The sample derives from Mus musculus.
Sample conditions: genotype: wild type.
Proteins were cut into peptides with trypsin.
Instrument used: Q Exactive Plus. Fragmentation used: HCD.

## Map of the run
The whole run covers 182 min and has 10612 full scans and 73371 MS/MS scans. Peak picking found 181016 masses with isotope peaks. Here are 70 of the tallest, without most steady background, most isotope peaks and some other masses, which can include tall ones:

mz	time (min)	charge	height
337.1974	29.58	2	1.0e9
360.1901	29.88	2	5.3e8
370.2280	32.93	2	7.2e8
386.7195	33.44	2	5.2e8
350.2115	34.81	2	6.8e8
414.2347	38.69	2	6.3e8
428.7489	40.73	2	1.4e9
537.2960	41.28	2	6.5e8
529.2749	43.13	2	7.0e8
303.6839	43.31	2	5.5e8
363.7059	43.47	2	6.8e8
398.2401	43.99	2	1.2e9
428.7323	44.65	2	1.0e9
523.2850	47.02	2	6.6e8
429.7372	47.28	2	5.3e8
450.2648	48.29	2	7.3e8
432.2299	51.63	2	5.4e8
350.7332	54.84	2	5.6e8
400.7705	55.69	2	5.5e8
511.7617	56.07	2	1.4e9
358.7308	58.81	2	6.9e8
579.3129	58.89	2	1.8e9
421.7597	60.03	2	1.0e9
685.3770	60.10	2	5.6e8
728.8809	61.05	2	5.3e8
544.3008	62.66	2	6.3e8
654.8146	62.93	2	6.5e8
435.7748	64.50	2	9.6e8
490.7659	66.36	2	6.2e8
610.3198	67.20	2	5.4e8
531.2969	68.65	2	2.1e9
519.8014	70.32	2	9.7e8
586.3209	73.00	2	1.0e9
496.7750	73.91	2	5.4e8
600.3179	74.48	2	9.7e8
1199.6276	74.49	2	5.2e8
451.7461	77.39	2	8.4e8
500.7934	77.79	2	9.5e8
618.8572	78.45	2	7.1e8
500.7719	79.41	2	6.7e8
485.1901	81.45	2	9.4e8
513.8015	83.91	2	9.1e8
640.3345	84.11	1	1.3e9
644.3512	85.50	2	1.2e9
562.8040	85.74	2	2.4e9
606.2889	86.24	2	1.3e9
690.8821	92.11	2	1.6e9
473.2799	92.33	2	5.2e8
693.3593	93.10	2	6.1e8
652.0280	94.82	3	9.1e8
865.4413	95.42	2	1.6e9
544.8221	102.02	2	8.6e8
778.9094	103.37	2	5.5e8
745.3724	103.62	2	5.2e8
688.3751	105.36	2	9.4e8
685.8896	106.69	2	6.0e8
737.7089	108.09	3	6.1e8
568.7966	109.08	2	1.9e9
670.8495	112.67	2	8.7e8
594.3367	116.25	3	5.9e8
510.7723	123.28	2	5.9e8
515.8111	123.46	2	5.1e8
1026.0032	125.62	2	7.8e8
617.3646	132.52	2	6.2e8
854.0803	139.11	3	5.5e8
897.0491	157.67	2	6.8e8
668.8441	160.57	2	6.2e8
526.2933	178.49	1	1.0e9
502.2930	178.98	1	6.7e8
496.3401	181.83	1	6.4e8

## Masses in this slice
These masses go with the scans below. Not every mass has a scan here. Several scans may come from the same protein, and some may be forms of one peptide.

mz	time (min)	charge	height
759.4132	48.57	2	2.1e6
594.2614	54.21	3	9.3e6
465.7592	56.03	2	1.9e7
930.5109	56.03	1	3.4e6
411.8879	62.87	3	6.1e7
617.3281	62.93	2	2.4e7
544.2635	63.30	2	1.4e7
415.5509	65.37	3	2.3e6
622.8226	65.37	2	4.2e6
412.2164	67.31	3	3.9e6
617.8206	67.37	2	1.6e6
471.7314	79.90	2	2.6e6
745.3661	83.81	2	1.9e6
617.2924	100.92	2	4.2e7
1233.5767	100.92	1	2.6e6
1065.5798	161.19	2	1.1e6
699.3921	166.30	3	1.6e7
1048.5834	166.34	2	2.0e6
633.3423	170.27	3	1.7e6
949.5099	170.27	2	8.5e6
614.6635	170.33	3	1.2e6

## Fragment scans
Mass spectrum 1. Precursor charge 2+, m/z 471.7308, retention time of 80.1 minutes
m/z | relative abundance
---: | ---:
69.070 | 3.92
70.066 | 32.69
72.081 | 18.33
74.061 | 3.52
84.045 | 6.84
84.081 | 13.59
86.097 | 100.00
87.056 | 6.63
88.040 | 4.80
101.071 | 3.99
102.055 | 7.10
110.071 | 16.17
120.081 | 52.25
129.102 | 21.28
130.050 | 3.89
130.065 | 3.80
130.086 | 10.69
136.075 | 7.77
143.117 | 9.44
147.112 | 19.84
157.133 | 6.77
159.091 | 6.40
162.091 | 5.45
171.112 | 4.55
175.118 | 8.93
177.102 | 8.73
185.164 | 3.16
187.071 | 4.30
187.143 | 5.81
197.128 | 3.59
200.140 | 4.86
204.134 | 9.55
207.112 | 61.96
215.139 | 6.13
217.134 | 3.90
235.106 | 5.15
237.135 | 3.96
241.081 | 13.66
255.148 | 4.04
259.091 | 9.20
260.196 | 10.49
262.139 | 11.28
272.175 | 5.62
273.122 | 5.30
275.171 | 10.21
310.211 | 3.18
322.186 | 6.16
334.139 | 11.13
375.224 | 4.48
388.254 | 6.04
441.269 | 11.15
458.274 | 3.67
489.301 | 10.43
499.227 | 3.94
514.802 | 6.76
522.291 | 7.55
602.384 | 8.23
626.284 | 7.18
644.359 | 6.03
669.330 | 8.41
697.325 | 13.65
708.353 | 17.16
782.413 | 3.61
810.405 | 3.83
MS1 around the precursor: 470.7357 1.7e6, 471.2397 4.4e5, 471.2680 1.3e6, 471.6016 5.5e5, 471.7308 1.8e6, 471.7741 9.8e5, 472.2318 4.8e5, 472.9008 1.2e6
Suggested sequence: SFGEFIDK, fair, 80%; something else, speculative, 20%
Source protein: ATP synthase peripheral stalk subunit b, mitochondrial (Atp5pb, Q9CQQ7), if the peptide is right
Fragment ions: imm L/I (86.10); a2 (207.11); imm F (120.08); y1-H2O (129.10); y1 (147.11); y6 (708.35); imm K-NH3 (84.08); y2 (262.14); int FGE (334.14); y1-NH3 (130.09); y4 (522.29); imm E (102.06); imm E-H2O (84.05); b2 (235.11); imm D (88.04); y3 (375.22); int GE (187.07)

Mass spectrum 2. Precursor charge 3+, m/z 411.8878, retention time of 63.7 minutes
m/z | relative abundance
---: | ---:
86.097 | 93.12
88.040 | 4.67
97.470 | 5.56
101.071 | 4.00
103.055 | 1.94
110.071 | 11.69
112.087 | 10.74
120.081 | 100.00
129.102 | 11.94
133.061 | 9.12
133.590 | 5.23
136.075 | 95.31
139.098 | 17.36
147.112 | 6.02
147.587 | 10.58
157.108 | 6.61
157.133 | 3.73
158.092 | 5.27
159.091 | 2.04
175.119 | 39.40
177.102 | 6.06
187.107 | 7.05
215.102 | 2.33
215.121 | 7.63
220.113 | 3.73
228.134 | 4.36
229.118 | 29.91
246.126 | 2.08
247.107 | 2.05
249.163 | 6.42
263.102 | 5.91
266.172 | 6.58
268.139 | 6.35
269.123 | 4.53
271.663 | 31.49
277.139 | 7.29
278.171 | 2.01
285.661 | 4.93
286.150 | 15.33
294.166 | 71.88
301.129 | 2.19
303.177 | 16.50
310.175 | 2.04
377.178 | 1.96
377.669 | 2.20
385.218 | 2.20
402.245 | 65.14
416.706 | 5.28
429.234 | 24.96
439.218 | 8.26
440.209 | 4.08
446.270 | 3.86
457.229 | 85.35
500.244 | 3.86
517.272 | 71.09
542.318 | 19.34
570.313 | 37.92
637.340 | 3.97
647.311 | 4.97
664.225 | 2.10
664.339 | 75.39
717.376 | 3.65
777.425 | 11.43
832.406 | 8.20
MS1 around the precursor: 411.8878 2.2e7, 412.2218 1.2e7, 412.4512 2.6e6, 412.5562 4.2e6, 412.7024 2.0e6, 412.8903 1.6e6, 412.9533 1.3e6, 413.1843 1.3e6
Suggested sequence: RHYLFDVQR, firm, 99%
Source protein: ATP synthase peripheral stalk subunit b, mitochondrial (Atp5pb, Q9CQQ7)
Fragment ions: imm F (120.08); imm Y (136.08); imm L/I (86.10); b3 (457.23); y5 (664.34); b2 (294.17); y4 (517.27); y3 (402.25); y1 (175.12); b4 (570.31); b3++ (229.12); a3 (429.23); a4 (542.32); y2 (303.18); y2-NH3 (286.15); imm H (110.07); y6 (777.43); imm R-NH3 (112.09); b2++ (147.59); b3-H2O (439.22); b6 (832.41); b2-NH3 (277.14); int DV-CO (187.11); y1-H2O (157.11); a2 (266.17); int FD (263.10); b6++ (416.71); y1-NH3 (158.09); y5-NH3 (647.31); b4++ (285.66); imm D (88.04); int VQ (228.13); imm Q (101.07); y4-NH3 (500.24); b3-H2O++ (220.11); b5 (717.38); int DV (215.10); y3-NH3 (385.22); int HY (301.13)

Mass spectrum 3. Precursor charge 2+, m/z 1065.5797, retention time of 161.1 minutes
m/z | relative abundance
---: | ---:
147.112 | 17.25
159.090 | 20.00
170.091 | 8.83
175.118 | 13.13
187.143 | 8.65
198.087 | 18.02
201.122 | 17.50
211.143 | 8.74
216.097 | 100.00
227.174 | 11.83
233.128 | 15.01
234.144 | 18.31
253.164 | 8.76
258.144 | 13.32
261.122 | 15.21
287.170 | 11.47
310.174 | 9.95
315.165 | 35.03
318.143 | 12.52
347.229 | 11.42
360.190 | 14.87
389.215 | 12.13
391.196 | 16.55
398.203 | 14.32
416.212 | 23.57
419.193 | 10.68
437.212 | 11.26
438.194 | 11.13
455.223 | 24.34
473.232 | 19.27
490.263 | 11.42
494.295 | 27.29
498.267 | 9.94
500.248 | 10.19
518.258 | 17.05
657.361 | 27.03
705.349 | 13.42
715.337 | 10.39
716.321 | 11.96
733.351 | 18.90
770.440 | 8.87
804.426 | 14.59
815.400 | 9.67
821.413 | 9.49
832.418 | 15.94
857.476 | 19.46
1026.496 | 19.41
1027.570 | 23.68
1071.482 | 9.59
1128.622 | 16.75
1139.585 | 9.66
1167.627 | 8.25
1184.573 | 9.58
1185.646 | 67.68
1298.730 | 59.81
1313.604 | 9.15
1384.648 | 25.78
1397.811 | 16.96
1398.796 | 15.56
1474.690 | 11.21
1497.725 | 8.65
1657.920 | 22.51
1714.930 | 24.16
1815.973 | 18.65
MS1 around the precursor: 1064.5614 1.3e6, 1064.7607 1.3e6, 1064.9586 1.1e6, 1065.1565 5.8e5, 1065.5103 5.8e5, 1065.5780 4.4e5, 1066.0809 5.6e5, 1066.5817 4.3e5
Suggested sequence: [+57.0215]-TGVTGPYVLGTGLSLYFLSK, fair, 65%; something else, speculative, 35%
Source protein: ATP synthase peripheral stalk subunit b, mitochondrial (Atp5pb, Q9CQQ7), if the peptide is right
Fragment ions: b2 (216.10); y11 (1185.65); y12 (1298.73); b3 (315.17); y4 (494.30); y5 (657.36); b5-H2O (455.22); y16 (1714.93); y9 (1027.57); b4 (416.21); y15 (1657.92); y7 (857.48); b5 (473.23); b7 (733.35); y17 (1815.97); y2 (234.14); b2-H2O (198.09); int VT (201.12); y1 (147.11); y13 (1397.81); y10 (1128.62); b8 (832.42); int PY (261.12); int PY-CO (233.13); int PYV (360.19); a8 (804.43); b4-H2O (398.20); a7 (705.35); int GVT (258.14); int GPY (318.14); a3 (287.17); y3 (347.23); int TGPY (419.19); b7-H2O (715.34); y6 (770.44); y11-H2O (1167.63)

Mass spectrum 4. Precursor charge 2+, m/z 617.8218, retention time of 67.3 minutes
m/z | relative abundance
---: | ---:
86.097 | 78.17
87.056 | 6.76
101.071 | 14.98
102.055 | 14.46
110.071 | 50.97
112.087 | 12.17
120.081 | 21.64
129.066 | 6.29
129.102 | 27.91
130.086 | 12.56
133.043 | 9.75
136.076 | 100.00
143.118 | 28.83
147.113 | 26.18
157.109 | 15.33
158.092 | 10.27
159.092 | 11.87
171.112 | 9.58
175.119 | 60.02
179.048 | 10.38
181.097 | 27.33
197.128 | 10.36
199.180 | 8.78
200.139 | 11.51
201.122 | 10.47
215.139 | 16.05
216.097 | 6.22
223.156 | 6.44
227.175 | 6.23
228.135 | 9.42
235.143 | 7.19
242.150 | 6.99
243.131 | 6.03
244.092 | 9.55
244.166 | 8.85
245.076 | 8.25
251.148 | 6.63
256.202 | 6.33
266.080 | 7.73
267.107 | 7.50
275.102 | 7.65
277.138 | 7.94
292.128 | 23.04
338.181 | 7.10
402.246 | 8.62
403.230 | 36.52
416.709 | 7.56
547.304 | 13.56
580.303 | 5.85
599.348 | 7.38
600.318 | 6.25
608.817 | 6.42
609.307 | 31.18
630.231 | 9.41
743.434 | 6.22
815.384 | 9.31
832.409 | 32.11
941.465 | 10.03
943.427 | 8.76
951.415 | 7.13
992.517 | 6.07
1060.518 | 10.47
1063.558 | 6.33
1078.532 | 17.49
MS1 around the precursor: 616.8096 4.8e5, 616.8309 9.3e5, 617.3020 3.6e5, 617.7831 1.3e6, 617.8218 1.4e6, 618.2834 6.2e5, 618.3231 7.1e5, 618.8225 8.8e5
Compared with scan 2, the neutral mass is about 0.99 Da heavier. Recurring here: that scan's b6, b6++ and y1. Moved by the same mass: scan 2's y3 to 403.23.
Suggested sequence: RHYLFDVQ[+0.9840]R, good, 95%
Source protein: ATP synthase peripheral stalk subunit b, mitochondrial (Atp5pb, Q9CQQ7)
Fragment ions: imm Y (136.08); imm L/I (86.10); y1 (175.12); imm H (110.07); y3 (403.23); b6 (832.41); precursor-NH3++ (609.31); imm F (120.08); y8 (1078.53); y1-H2O (157.11); imm R-NH3 (112.09); b8 (1060.52); y1-NH3 (158.09); y7 (941.47); b6-NH3 (815.38); b2-NH3 (277.14); b6++ (416.71); precursor-H2O++ (608.82)

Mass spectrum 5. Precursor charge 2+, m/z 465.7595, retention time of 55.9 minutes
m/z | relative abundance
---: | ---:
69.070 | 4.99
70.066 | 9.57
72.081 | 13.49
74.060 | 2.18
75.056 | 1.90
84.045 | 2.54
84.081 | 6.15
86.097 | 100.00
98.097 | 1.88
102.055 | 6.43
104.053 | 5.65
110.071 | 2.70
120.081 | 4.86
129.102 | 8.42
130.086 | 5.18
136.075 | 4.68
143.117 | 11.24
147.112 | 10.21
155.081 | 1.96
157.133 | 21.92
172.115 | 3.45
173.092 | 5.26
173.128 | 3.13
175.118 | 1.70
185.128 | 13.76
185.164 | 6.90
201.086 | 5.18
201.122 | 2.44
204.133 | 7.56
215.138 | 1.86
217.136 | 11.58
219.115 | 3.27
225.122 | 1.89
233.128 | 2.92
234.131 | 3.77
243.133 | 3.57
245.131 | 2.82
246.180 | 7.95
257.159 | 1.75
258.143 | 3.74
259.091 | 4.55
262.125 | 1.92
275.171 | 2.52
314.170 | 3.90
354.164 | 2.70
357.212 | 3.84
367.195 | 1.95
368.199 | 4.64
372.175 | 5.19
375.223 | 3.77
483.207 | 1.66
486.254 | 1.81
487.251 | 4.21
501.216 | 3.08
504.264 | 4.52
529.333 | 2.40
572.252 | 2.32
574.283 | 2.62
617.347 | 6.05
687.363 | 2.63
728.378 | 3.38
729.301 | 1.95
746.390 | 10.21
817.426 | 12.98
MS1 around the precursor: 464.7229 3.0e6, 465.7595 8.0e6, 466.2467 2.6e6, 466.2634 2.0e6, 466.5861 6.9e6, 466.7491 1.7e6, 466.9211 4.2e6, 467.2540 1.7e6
Suggested sequence: IAQ[+0.9840]LEEVK, firm, 99%
Source protein: ATP synthase peripheral stalk subunit b, mitochondrial (Atp5pb, Q9CQQ7)
Fragment ions: imm L/I (86.10); a2 (157.13); b2 (185.13); imm V (72.08); y7 (817.43); y1 (147.11); y6 (746.39); y1-H2O (129.10); y2 (246.18); imm E (102.06); imm K-NH3 (84.08); y5 (617.35); int AQ[+0.9840]-CO (173.09); int Q[+0.9840]LE (372.18); y1-NH3 (130.09); int AQ[+0.9840] (201.09); int EE (259.09); y4 (504.26); b3 (314.17); y3-H2O (357.21); y3 (375.22); int Q[+0.9840]L (243.13); y6-H2O (728.38); int Q[+0.9840]LEE (501.22); int Q[+0.9840]LE-H2O (354.16); imm E-H2O (84.05); int Q[+0.9840]L-CO (215.14); y4-H2O (486.25)

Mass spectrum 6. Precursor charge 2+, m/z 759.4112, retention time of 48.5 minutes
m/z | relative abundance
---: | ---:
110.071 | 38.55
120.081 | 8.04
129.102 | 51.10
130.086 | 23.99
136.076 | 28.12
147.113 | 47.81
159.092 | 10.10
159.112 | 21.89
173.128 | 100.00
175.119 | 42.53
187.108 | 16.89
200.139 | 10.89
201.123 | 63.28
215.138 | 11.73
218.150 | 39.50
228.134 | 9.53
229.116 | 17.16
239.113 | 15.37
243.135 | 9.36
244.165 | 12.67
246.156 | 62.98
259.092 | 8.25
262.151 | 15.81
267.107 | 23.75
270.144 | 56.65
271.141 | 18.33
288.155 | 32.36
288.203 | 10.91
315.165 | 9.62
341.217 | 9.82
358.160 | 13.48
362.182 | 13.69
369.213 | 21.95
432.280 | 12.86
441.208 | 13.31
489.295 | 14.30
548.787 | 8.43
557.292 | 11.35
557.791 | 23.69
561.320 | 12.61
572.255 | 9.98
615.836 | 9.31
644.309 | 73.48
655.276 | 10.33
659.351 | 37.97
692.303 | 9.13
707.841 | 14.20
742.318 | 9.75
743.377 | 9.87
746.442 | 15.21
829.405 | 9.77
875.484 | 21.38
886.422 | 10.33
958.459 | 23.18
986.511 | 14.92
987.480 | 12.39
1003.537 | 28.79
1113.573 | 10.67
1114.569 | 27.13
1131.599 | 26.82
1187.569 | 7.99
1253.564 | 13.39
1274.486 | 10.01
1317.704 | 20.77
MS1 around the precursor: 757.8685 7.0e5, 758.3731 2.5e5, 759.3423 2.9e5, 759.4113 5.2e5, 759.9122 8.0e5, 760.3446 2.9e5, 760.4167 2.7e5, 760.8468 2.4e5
Suggested sequence: SISVQQEK[+57.0215]ETIAK, fair, 70%; something else, speculative, 30%
Source protein: ATP synthase peripheral stalk subunit b, mitochondrial (Atp5pb, Q9CQQ7), if the peptide is right
Fragment ions: a2 (173.13); b2 (201.12); b3-H2O (270.14); y1-H2O (129.10); y1 (147.11); y2 (218.15); y11++ (659.35); b3 (288.16); y8 (1003.54); y9-NH3 (1114.57); y9 (1131.60); y1-NH3 (130.09); y9-NH3++ (557.79); b4-H2O (369.21); int SV-CO (159.11); y7 (875.48); y11 (1317.70); int SV (187.11); y6 (746.44); y8-NH3 (986.51); y4 (432.28); y5 (561.32); int TI (215.14); y9-H2O++ (557.29); y2-H2O (200.14); y9-H2O (1113.57); int EK[+57.0215] (315.17); int VQ (228.13); y10++ (615.84)

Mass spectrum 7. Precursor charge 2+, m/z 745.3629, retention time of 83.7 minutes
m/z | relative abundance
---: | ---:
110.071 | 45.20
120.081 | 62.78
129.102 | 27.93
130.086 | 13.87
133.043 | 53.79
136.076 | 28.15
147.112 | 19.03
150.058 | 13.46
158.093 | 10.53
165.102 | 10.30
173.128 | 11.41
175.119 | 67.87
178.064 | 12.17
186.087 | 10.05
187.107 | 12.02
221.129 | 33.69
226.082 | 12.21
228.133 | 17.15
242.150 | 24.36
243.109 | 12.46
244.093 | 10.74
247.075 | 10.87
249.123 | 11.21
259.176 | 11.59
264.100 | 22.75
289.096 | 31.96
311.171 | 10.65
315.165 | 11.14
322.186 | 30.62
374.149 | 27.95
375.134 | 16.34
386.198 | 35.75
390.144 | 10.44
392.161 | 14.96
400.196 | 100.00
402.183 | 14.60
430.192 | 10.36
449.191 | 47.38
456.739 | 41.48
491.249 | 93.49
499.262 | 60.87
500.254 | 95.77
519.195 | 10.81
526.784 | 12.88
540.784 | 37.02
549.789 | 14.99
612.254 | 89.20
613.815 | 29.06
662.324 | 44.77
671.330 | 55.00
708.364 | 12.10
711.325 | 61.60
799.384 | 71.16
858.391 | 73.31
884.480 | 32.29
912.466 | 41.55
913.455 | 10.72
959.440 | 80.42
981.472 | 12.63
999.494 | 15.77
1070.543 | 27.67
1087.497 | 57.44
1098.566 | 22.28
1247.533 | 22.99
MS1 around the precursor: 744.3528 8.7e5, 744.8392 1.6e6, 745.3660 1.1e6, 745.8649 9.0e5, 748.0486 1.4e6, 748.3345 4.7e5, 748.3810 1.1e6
Suggested sequence: NRLDYHISVQNM, firm, 99%
Source protein: ATP synthase peripheral stalk subunit b, mitochondrial (Atp5pb, Q9CQQ7)
Fragment ions: b6++ (400.20); b8++ (500.25); b8-H2O++ (491.25); b6 (799.38); b4 (499.26); imm H (110.07); b5 (662.32); b7 (912.47); b7++ (456.74); b9-H2O++ (540.78); b10++ (613.82); imm Y (136.08); y3-H2O (374.15); y2 (264.10); b9 (1098.57); int VQ (228.13); y3-NH3 (375.13); b8 (999.49); b9++ (549.79); y3 (392.16); y1 (150.06); int QN (243.11); int SV (187.11); int SVQ (315.17); y2-NH3 (247.08)

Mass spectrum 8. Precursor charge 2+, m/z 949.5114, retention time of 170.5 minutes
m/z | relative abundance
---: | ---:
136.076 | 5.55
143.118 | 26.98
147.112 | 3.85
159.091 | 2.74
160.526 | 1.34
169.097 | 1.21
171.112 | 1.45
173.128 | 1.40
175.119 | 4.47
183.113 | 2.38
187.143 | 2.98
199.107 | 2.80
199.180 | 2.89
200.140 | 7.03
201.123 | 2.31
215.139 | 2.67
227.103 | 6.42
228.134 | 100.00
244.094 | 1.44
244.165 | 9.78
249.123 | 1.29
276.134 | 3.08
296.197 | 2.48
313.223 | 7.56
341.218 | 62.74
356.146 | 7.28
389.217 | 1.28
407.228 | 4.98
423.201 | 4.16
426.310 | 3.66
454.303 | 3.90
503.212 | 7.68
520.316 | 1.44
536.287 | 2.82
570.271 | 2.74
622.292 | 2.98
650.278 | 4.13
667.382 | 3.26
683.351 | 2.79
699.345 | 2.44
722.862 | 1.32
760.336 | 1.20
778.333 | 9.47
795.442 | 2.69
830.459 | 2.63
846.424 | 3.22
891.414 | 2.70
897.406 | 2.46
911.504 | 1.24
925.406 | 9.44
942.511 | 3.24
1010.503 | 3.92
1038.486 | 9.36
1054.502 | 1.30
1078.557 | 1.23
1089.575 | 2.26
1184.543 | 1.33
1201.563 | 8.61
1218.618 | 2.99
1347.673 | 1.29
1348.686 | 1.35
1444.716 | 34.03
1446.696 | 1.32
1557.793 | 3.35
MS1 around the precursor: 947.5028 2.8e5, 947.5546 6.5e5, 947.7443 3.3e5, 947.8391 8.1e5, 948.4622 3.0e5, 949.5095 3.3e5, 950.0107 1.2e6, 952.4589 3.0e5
Suggested sequence: [+57.0215]-LGLIPEEFFQFLYPK, good, 90%
Source protein: ATP synthase peripheral stalk subunit b, mitochondrial (Atp5pb, Q9CQQ7)
Fragment ions: b2 (228.13); b3 (341.22); y11 (1444.72); a1 (143.12); y2 (244.17); int PEEF (503.21); a3 (313.22); int PEE (356.15); a2 (200.14); int PE (227.10); imm Y (136.08); y3 (407.23); int FFQ (423.20); int PEEFF (650.28); b4 (454.30); y1 (147.11); a4 (426.31); y12 (1557.79); y5 (667.38); y7 (942.51); int FQ (276.13); y9 (1218.62); int FQFL (536.29); int PE-CO (199.11); int FFQF (570.27); y6 (795.44); y8 (1089.58); b1 (171.11); y4 (520.32); y10 M+1 (1348.69); y11++ (722.86); y10 (1347.67); y3-H2O (389.22)

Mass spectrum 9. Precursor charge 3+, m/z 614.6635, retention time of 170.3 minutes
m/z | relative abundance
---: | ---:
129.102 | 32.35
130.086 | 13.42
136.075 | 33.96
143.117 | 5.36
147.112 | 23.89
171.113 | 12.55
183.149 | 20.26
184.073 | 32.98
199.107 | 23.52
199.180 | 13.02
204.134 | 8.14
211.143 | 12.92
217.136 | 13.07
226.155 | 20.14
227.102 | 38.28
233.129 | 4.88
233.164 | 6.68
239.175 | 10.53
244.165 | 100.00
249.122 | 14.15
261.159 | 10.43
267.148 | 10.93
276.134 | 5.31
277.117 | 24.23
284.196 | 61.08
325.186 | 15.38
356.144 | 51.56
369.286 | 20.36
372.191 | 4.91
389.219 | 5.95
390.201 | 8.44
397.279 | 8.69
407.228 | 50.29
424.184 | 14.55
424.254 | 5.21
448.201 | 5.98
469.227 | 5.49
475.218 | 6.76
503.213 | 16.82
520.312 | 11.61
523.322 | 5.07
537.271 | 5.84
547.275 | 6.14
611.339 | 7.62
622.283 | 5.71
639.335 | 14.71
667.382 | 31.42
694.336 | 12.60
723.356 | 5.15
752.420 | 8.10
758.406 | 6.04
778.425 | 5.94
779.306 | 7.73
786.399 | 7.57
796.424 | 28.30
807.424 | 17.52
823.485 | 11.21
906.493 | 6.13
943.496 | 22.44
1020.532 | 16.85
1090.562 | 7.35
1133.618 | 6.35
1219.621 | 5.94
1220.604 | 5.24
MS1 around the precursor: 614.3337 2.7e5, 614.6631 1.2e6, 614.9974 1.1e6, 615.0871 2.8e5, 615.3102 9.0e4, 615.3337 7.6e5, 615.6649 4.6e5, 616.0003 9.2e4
Relative to scan 8, this peptide measures about 56.04 Da lighter. Recurring here: scan 8's y1, y2, y3, y4 and y5.
Suggested sequence: LGLIPEEFFQ[+0.9840]FLYPK, firm, 99%
Source protein: ATP synthase peripheral stalk subunit b, mitochondrial (Atp5pb, Q9CQQ7)
Fragment ions: y2 (244.17); b3 (284.20); int PEE (356.14); y3 (407.23); int PE (227.10); imm Y (136.08); y1-H2O (129.10); y5 (667.38); y6 (796.42); int EF (277.12); y1 (147.11); int PE-CO (199.11); y7 (943.50); a4 (369.29); int IP-CO (183.15); y2-H2O (226.16); int PEEF (503.21); int EFF (424.18); int EF-CO (249.12); y1-NH3 (130.09); int IP (211.14); b2 (171.11); y4 (520.31); int FL (261.16); b4 (397.28); y3-NH3 (390.20); b7 (752.42); y8 (1090.56); int FL-CO (233.16); y3-H2O (389.22); y8-NH3++ (537.27); int IPEE (469.23); a2 (143.12); y11++ (723.36)

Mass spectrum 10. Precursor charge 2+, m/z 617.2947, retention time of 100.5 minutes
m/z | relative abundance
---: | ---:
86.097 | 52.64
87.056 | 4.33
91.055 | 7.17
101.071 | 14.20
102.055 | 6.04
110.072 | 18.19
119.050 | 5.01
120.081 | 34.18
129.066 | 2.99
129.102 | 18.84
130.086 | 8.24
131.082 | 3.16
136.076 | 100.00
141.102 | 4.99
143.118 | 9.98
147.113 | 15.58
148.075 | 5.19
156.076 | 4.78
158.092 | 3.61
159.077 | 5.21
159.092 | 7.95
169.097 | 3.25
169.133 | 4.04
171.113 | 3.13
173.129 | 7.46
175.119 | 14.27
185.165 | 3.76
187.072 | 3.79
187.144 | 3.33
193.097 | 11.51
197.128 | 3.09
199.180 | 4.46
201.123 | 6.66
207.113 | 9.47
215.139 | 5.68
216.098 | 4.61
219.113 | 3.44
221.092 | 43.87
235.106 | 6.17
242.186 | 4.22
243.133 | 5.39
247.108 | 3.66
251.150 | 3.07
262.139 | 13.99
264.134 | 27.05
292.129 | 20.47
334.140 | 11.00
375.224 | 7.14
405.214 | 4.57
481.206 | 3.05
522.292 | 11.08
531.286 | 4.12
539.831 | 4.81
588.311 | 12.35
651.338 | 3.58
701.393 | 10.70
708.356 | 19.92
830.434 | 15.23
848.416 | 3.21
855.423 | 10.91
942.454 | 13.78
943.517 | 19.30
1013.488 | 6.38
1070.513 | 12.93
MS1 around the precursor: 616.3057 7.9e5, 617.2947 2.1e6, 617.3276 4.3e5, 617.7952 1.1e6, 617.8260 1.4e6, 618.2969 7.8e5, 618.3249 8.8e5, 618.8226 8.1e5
Suggested sequence: YGASFGEFIDK, firm, 99%
Source protein: ATP synthase peripheral stalk subunit b, mitochondrial (Atp5pb, Q9CQQ7)
Fragment ions: imm Y (136.08); imm L/I (86.10); b2 (221.09); imm F (120.08); a3 (264.13); b3 (292.13); y6 (708.36); y1-H2O (129.10); y1 (147.11); int GA-CO (101.07); y2 (262.14); y8 (942.45); y10 (1070.51); a2 (193.10); y4 (522.29); int FGE (334.14); y7 (855.42); int SF-CO (207.11); y1-NH3 (130.09); y3 (375.22); y9 (1013.49); int SF (235.11); imm E (102.06); int AS (159.08); int GAS (216.10); int GE (187.07); y5 (651.34); int AS-CO (131.08); int FGEF (481.21); int GA (129.07)

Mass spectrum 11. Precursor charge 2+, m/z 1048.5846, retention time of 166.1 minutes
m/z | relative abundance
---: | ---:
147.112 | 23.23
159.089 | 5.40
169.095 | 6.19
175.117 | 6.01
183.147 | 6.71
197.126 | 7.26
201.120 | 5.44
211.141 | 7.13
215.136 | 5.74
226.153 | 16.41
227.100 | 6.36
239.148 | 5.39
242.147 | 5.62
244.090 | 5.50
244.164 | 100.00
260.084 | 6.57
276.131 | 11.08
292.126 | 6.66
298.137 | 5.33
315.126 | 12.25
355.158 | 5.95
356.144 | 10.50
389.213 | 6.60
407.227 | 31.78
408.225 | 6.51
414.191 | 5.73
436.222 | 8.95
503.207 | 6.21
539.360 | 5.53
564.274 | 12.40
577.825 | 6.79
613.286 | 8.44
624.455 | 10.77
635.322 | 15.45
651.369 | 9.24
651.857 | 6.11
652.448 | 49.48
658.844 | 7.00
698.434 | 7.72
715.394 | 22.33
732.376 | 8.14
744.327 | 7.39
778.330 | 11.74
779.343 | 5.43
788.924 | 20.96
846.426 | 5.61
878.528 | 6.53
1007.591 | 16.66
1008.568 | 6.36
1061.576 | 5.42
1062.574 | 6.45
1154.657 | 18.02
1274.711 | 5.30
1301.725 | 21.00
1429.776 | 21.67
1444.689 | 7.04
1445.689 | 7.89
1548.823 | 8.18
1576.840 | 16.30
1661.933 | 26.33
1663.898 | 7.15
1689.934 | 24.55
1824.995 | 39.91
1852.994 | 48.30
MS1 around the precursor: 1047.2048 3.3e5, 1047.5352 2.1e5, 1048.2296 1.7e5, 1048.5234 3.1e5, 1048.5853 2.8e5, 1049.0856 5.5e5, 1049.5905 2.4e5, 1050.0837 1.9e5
Relative to scan 8, this peptide measures about 198.15 Da heavier. Recurring here: that scan's y1, y2, y3 and y11. Shifted by that mass: that scan's b3 to 539.36 (b5 here), b4 to 652.45 (b6 here).
Suggested sequence: VRLGLIPEEFFQFLYPK, firm, 99%
Source protein: ATP synthase peripheral stalk subunit b, mitochondrial (Atp5pb, Q9CQQ7)
Fragment ions: y2 (244.16); b6 (652.45); b15 (1852.99); a15 (1825.00); y3 (407.23); a14 (1661.93); b14 (1689.93); y1 (147.11); b12++ (715.39); b12 (1429.78); b11 (1301.73); b13++ (788.92); b10 (1154.66); b9 (1007.59); y2-H2O (226.15); b13 (1576.84); int FQ (276.13); a6 (624.46); int PEE (356.14); b11++ (651.37); y11 M+1 (1445.69); int IP (211.14); y11 (1444.69); b10++ (577.83); int IP-CO (183.15); int PE (227.10); int PEEF (503.21); b5 (539.36); b2-NH3 (239.15)

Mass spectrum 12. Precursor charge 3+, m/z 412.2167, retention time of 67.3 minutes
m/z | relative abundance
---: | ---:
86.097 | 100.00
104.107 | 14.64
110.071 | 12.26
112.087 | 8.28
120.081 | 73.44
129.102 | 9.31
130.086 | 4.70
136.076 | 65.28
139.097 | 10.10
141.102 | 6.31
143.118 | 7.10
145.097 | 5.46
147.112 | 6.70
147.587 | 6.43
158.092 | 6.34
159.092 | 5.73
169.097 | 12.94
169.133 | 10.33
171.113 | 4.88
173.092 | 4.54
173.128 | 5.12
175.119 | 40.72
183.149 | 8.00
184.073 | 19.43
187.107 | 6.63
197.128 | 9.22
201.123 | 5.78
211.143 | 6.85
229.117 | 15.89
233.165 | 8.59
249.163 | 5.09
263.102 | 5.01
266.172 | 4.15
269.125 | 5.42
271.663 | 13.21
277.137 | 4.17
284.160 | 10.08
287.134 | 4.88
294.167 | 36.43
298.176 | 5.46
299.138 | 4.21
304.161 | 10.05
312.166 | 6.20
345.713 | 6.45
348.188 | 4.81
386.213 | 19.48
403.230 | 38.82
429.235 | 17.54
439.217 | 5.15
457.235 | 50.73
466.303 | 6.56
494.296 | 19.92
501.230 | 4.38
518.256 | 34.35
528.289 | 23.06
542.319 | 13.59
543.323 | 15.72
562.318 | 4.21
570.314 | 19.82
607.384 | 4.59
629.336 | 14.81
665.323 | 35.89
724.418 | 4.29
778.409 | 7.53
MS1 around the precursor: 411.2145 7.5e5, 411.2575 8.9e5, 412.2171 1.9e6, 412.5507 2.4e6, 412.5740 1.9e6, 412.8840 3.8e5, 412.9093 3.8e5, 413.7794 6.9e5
Compared with scan 2, this peptide measures about 0.99 Da heavier. The peaks in common include scan 2's b2, b2++, b3, b3++, b4 and y1. Moved by the same mass: scan 2's y2 to 304.16, y3 to 403.23, y4 to 518.26, y5 to 665.32, y6 to 778.41.
Suggested sequence: RHYLFDVQ[+0.9840]R, firm, 99%
Source protein: ATP synthase peripheral stalk subunit b, mitochondrial (Atp5pb, Q9CQQ7)
Fragment ions: imm L/I (86.10); imm F (120.08); imm Y (136.08); b3 (457.24); y1 (175.12); y3 (403.23); b2 (294.17); y5 (665.32); y4 (518.26); b4 (570.31); a3 (429.24); b3++ (229.12); a4 (542.32); imm H (110.07); y2 (304.16); imm R-NH3 (112.09); y6 (778.41); b2++ (147.59); y1-NH3 (158.09); b3-H2O (439.22); int FD (263.10); y2-NH3 (287.13); y4-NH3 (501.23); b2-NH3 (277.14); a2 (266.17)

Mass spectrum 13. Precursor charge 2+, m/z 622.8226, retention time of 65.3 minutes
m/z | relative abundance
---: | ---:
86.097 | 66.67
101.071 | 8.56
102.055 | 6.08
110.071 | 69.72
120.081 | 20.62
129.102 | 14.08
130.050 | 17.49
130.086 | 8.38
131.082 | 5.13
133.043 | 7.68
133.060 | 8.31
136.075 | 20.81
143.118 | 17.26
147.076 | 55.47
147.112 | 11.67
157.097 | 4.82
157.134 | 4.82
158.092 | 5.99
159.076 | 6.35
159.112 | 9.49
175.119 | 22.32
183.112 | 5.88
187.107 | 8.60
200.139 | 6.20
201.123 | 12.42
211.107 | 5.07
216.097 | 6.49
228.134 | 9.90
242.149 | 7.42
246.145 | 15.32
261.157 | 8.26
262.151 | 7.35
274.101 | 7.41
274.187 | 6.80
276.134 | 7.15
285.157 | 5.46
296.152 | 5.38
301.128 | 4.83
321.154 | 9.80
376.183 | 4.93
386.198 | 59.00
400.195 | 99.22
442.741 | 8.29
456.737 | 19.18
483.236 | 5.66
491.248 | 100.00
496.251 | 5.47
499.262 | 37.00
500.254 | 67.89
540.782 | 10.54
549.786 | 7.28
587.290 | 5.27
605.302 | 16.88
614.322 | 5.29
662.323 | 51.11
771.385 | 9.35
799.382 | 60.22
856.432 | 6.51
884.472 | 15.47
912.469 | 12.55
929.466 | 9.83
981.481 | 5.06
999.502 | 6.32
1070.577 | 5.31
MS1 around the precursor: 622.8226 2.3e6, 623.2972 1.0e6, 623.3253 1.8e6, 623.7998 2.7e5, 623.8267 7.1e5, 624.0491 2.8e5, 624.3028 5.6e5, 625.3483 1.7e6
Compared with scan 7, this peptide measures about 245.08 Da lighter. Shared peaks include that scan's b5, b6, b6++, b7, b7++, b8, b8++ and b9++. Shifted by that mass: scan 7's y3 to 147.08 (y1 here).
Suggested sequence: NRLDYHISVQ, firm, 99%
Source protein: ATP synthase peripheral stalk subunit b, mitochondrial (Atp5pb, Q9CQQ7)
Fragment ions: b8-H2O++ (491.25); b6++ (400.20); imm H (110.07); b8++ (500.25); imm L/I (86.10); b6 (799.38); y1 (147.08); b5 (662.32); b4 (499.26); imm Y (136.08); b7++ (456.74); y1-NH3 (130.05); a7 (884.47); y2 (246.15); b7 (912.47); int IS (201.12); b9-H2O++ (540.78); y2-H2O (228.13); int SV-CO (159.11); a6 (771.39); int SV (187.11); imm Q (101.07); b9++ (549.79); b8 (999.50); int IS-H2O (183.11); b8-H2O (981.48); int YH (301.13)

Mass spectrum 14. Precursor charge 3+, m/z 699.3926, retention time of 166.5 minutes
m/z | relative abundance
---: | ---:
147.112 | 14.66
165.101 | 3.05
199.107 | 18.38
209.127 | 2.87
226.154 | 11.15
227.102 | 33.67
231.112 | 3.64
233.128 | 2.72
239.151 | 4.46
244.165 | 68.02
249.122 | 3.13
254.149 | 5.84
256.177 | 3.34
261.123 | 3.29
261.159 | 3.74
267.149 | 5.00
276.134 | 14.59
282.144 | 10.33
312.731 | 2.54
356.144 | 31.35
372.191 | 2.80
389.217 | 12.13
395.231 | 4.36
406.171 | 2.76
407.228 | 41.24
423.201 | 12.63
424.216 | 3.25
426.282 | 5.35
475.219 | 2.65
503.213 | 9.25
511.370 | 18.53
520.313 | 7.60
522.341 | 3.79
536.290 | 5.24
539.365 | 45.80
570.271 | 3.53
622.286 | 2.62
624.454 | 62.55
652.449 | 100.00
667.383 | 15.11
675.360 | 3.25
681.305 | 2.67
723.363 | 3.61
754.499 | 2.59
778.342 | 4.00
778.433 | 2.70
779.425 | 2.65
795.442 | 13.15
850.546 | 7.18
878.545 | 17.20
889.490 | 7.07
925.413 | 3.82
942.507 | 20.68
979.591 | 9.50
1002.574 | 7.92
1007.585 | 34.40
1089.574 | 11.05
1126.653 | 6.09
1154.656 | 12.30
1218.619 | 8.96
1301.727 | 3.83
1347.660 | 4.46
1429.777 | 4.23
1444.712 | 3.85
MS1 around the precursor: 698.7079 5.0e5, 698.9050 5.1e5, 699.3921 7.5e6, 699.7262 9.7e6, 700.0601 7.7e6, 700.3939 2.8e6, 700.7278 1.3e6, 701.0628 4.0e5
Same neutral mass as scan 11, at another charge and at about the same time. The peaks in common include that scan's b9, b10, b11, b12, y1, y2, y3 and y11.
Suggested sequence: VRLGLIPEEFFQFLYPK, firm, 99%
Source protein: ATP synthase peripheral stalk subunit b, mitochondrial (Atp5pb, Q9CQQ7)
Fragment ions: b6 (652.45); y2 (244.17); a6 (624.45); b5 (539.37); y3 (407.23); b9 (1007.59); int PE (227.10); int PEE (356.14); y7 (942.51); a5 (511.37); int PE-CO (199.11); b8 (878.55); y5 (667.38); y1 (147.11); int FQ (276.13); y6 (795.44); int FFQ (423.20); b10 (1154.66); y3-H2O (389.22); y2-H2O (226.15); y8 (1089.57); a9 (979.59); int PEEF (503.21); y9 (1218.62); y4 (520.31); a8 (850.55); a10 (1126.65); b4 (426.28); y10 (1347.66); b2-NH3 (239.15); b12 (1429.78); int PEEFFQ (778.34); y11 (1444.71); b11 (1301.73); b5-NH3 (522.34); int FL (261.16); int FFQF (570.27); b2 (256.18); int YP (261.12); int YP-CO (233.13)

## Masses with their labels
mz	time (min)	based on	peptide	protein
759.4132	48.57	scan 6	SISVQQEK[+57.0215]ETIAK (uncertain)	Atp5pb, if the peptide is right
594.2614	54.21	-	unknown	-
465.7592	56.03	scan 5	IAQ[+0.9840]LEEVK	Atp5pb
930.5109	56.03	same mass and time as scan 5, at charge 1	IAQ[+0.9840]LEEVK	Atp5pb
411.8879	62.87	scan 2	RHYLFDVQR	Atp5pb
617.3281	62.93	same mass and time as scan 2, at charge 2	RHYLFDVQR	Atp5pb
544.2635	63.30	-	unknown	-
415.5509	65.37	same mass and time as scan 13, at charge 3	NRLDYHISVQ	Atp5pb
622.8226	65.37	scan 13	NRLDYHISVQ	Atp5pb
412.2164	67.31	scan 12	RHYLFDVQ[+0.9840]R	Atp5pb
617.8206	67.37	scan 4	RHYLFDVQ[+0.9840]R	Atp5pb
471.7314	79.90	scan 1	SFGEFIDK (uncertain)	Atp5pb, if the peptide is right
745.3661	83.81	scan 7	NRLDYHISVQNM	Atp5pb
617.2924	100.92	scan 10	YGASFGEFIDK	Atp5pb
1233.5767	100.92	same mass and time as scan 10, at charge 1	YGASFGEFIDK	Atp5pb
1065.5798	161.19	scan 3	[+57.0215]-TGVTGPYVLGTGLSLYFLSK (uncertain)	Atp5pb, if the peptide is right
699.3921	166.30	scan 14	VRLGLIPEEFFQFLYPK	Atp5pb
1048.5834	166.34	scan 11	VRLGLIPEEFFQFLYPK	Atp5pb
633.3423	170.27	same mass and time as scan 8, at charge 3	[+57.0215]-LGLIPEEFFQFLYPK	Atp5pb
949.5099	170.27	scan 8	[+57.0215]-LGLIPEEFFQFLYPK	Atp5pb
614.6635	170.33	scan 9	LGLIPEEFFQ[+0.9840]FLYPK	Atp5pb

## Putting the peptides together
- Scans 2, 4, 5, 7, 8, 9, 10, 11, 12, 13 and 14: 7 peptides of ATP synthase peripheral stalk subunit b, mitochondrial (Atp5pb, Q9CQQ7). These scans cover residues 54-70, 116-126, 132-139, 163-171 and 195-206 of its 256 residues. Scans 1, 3 and 6 may belong here too.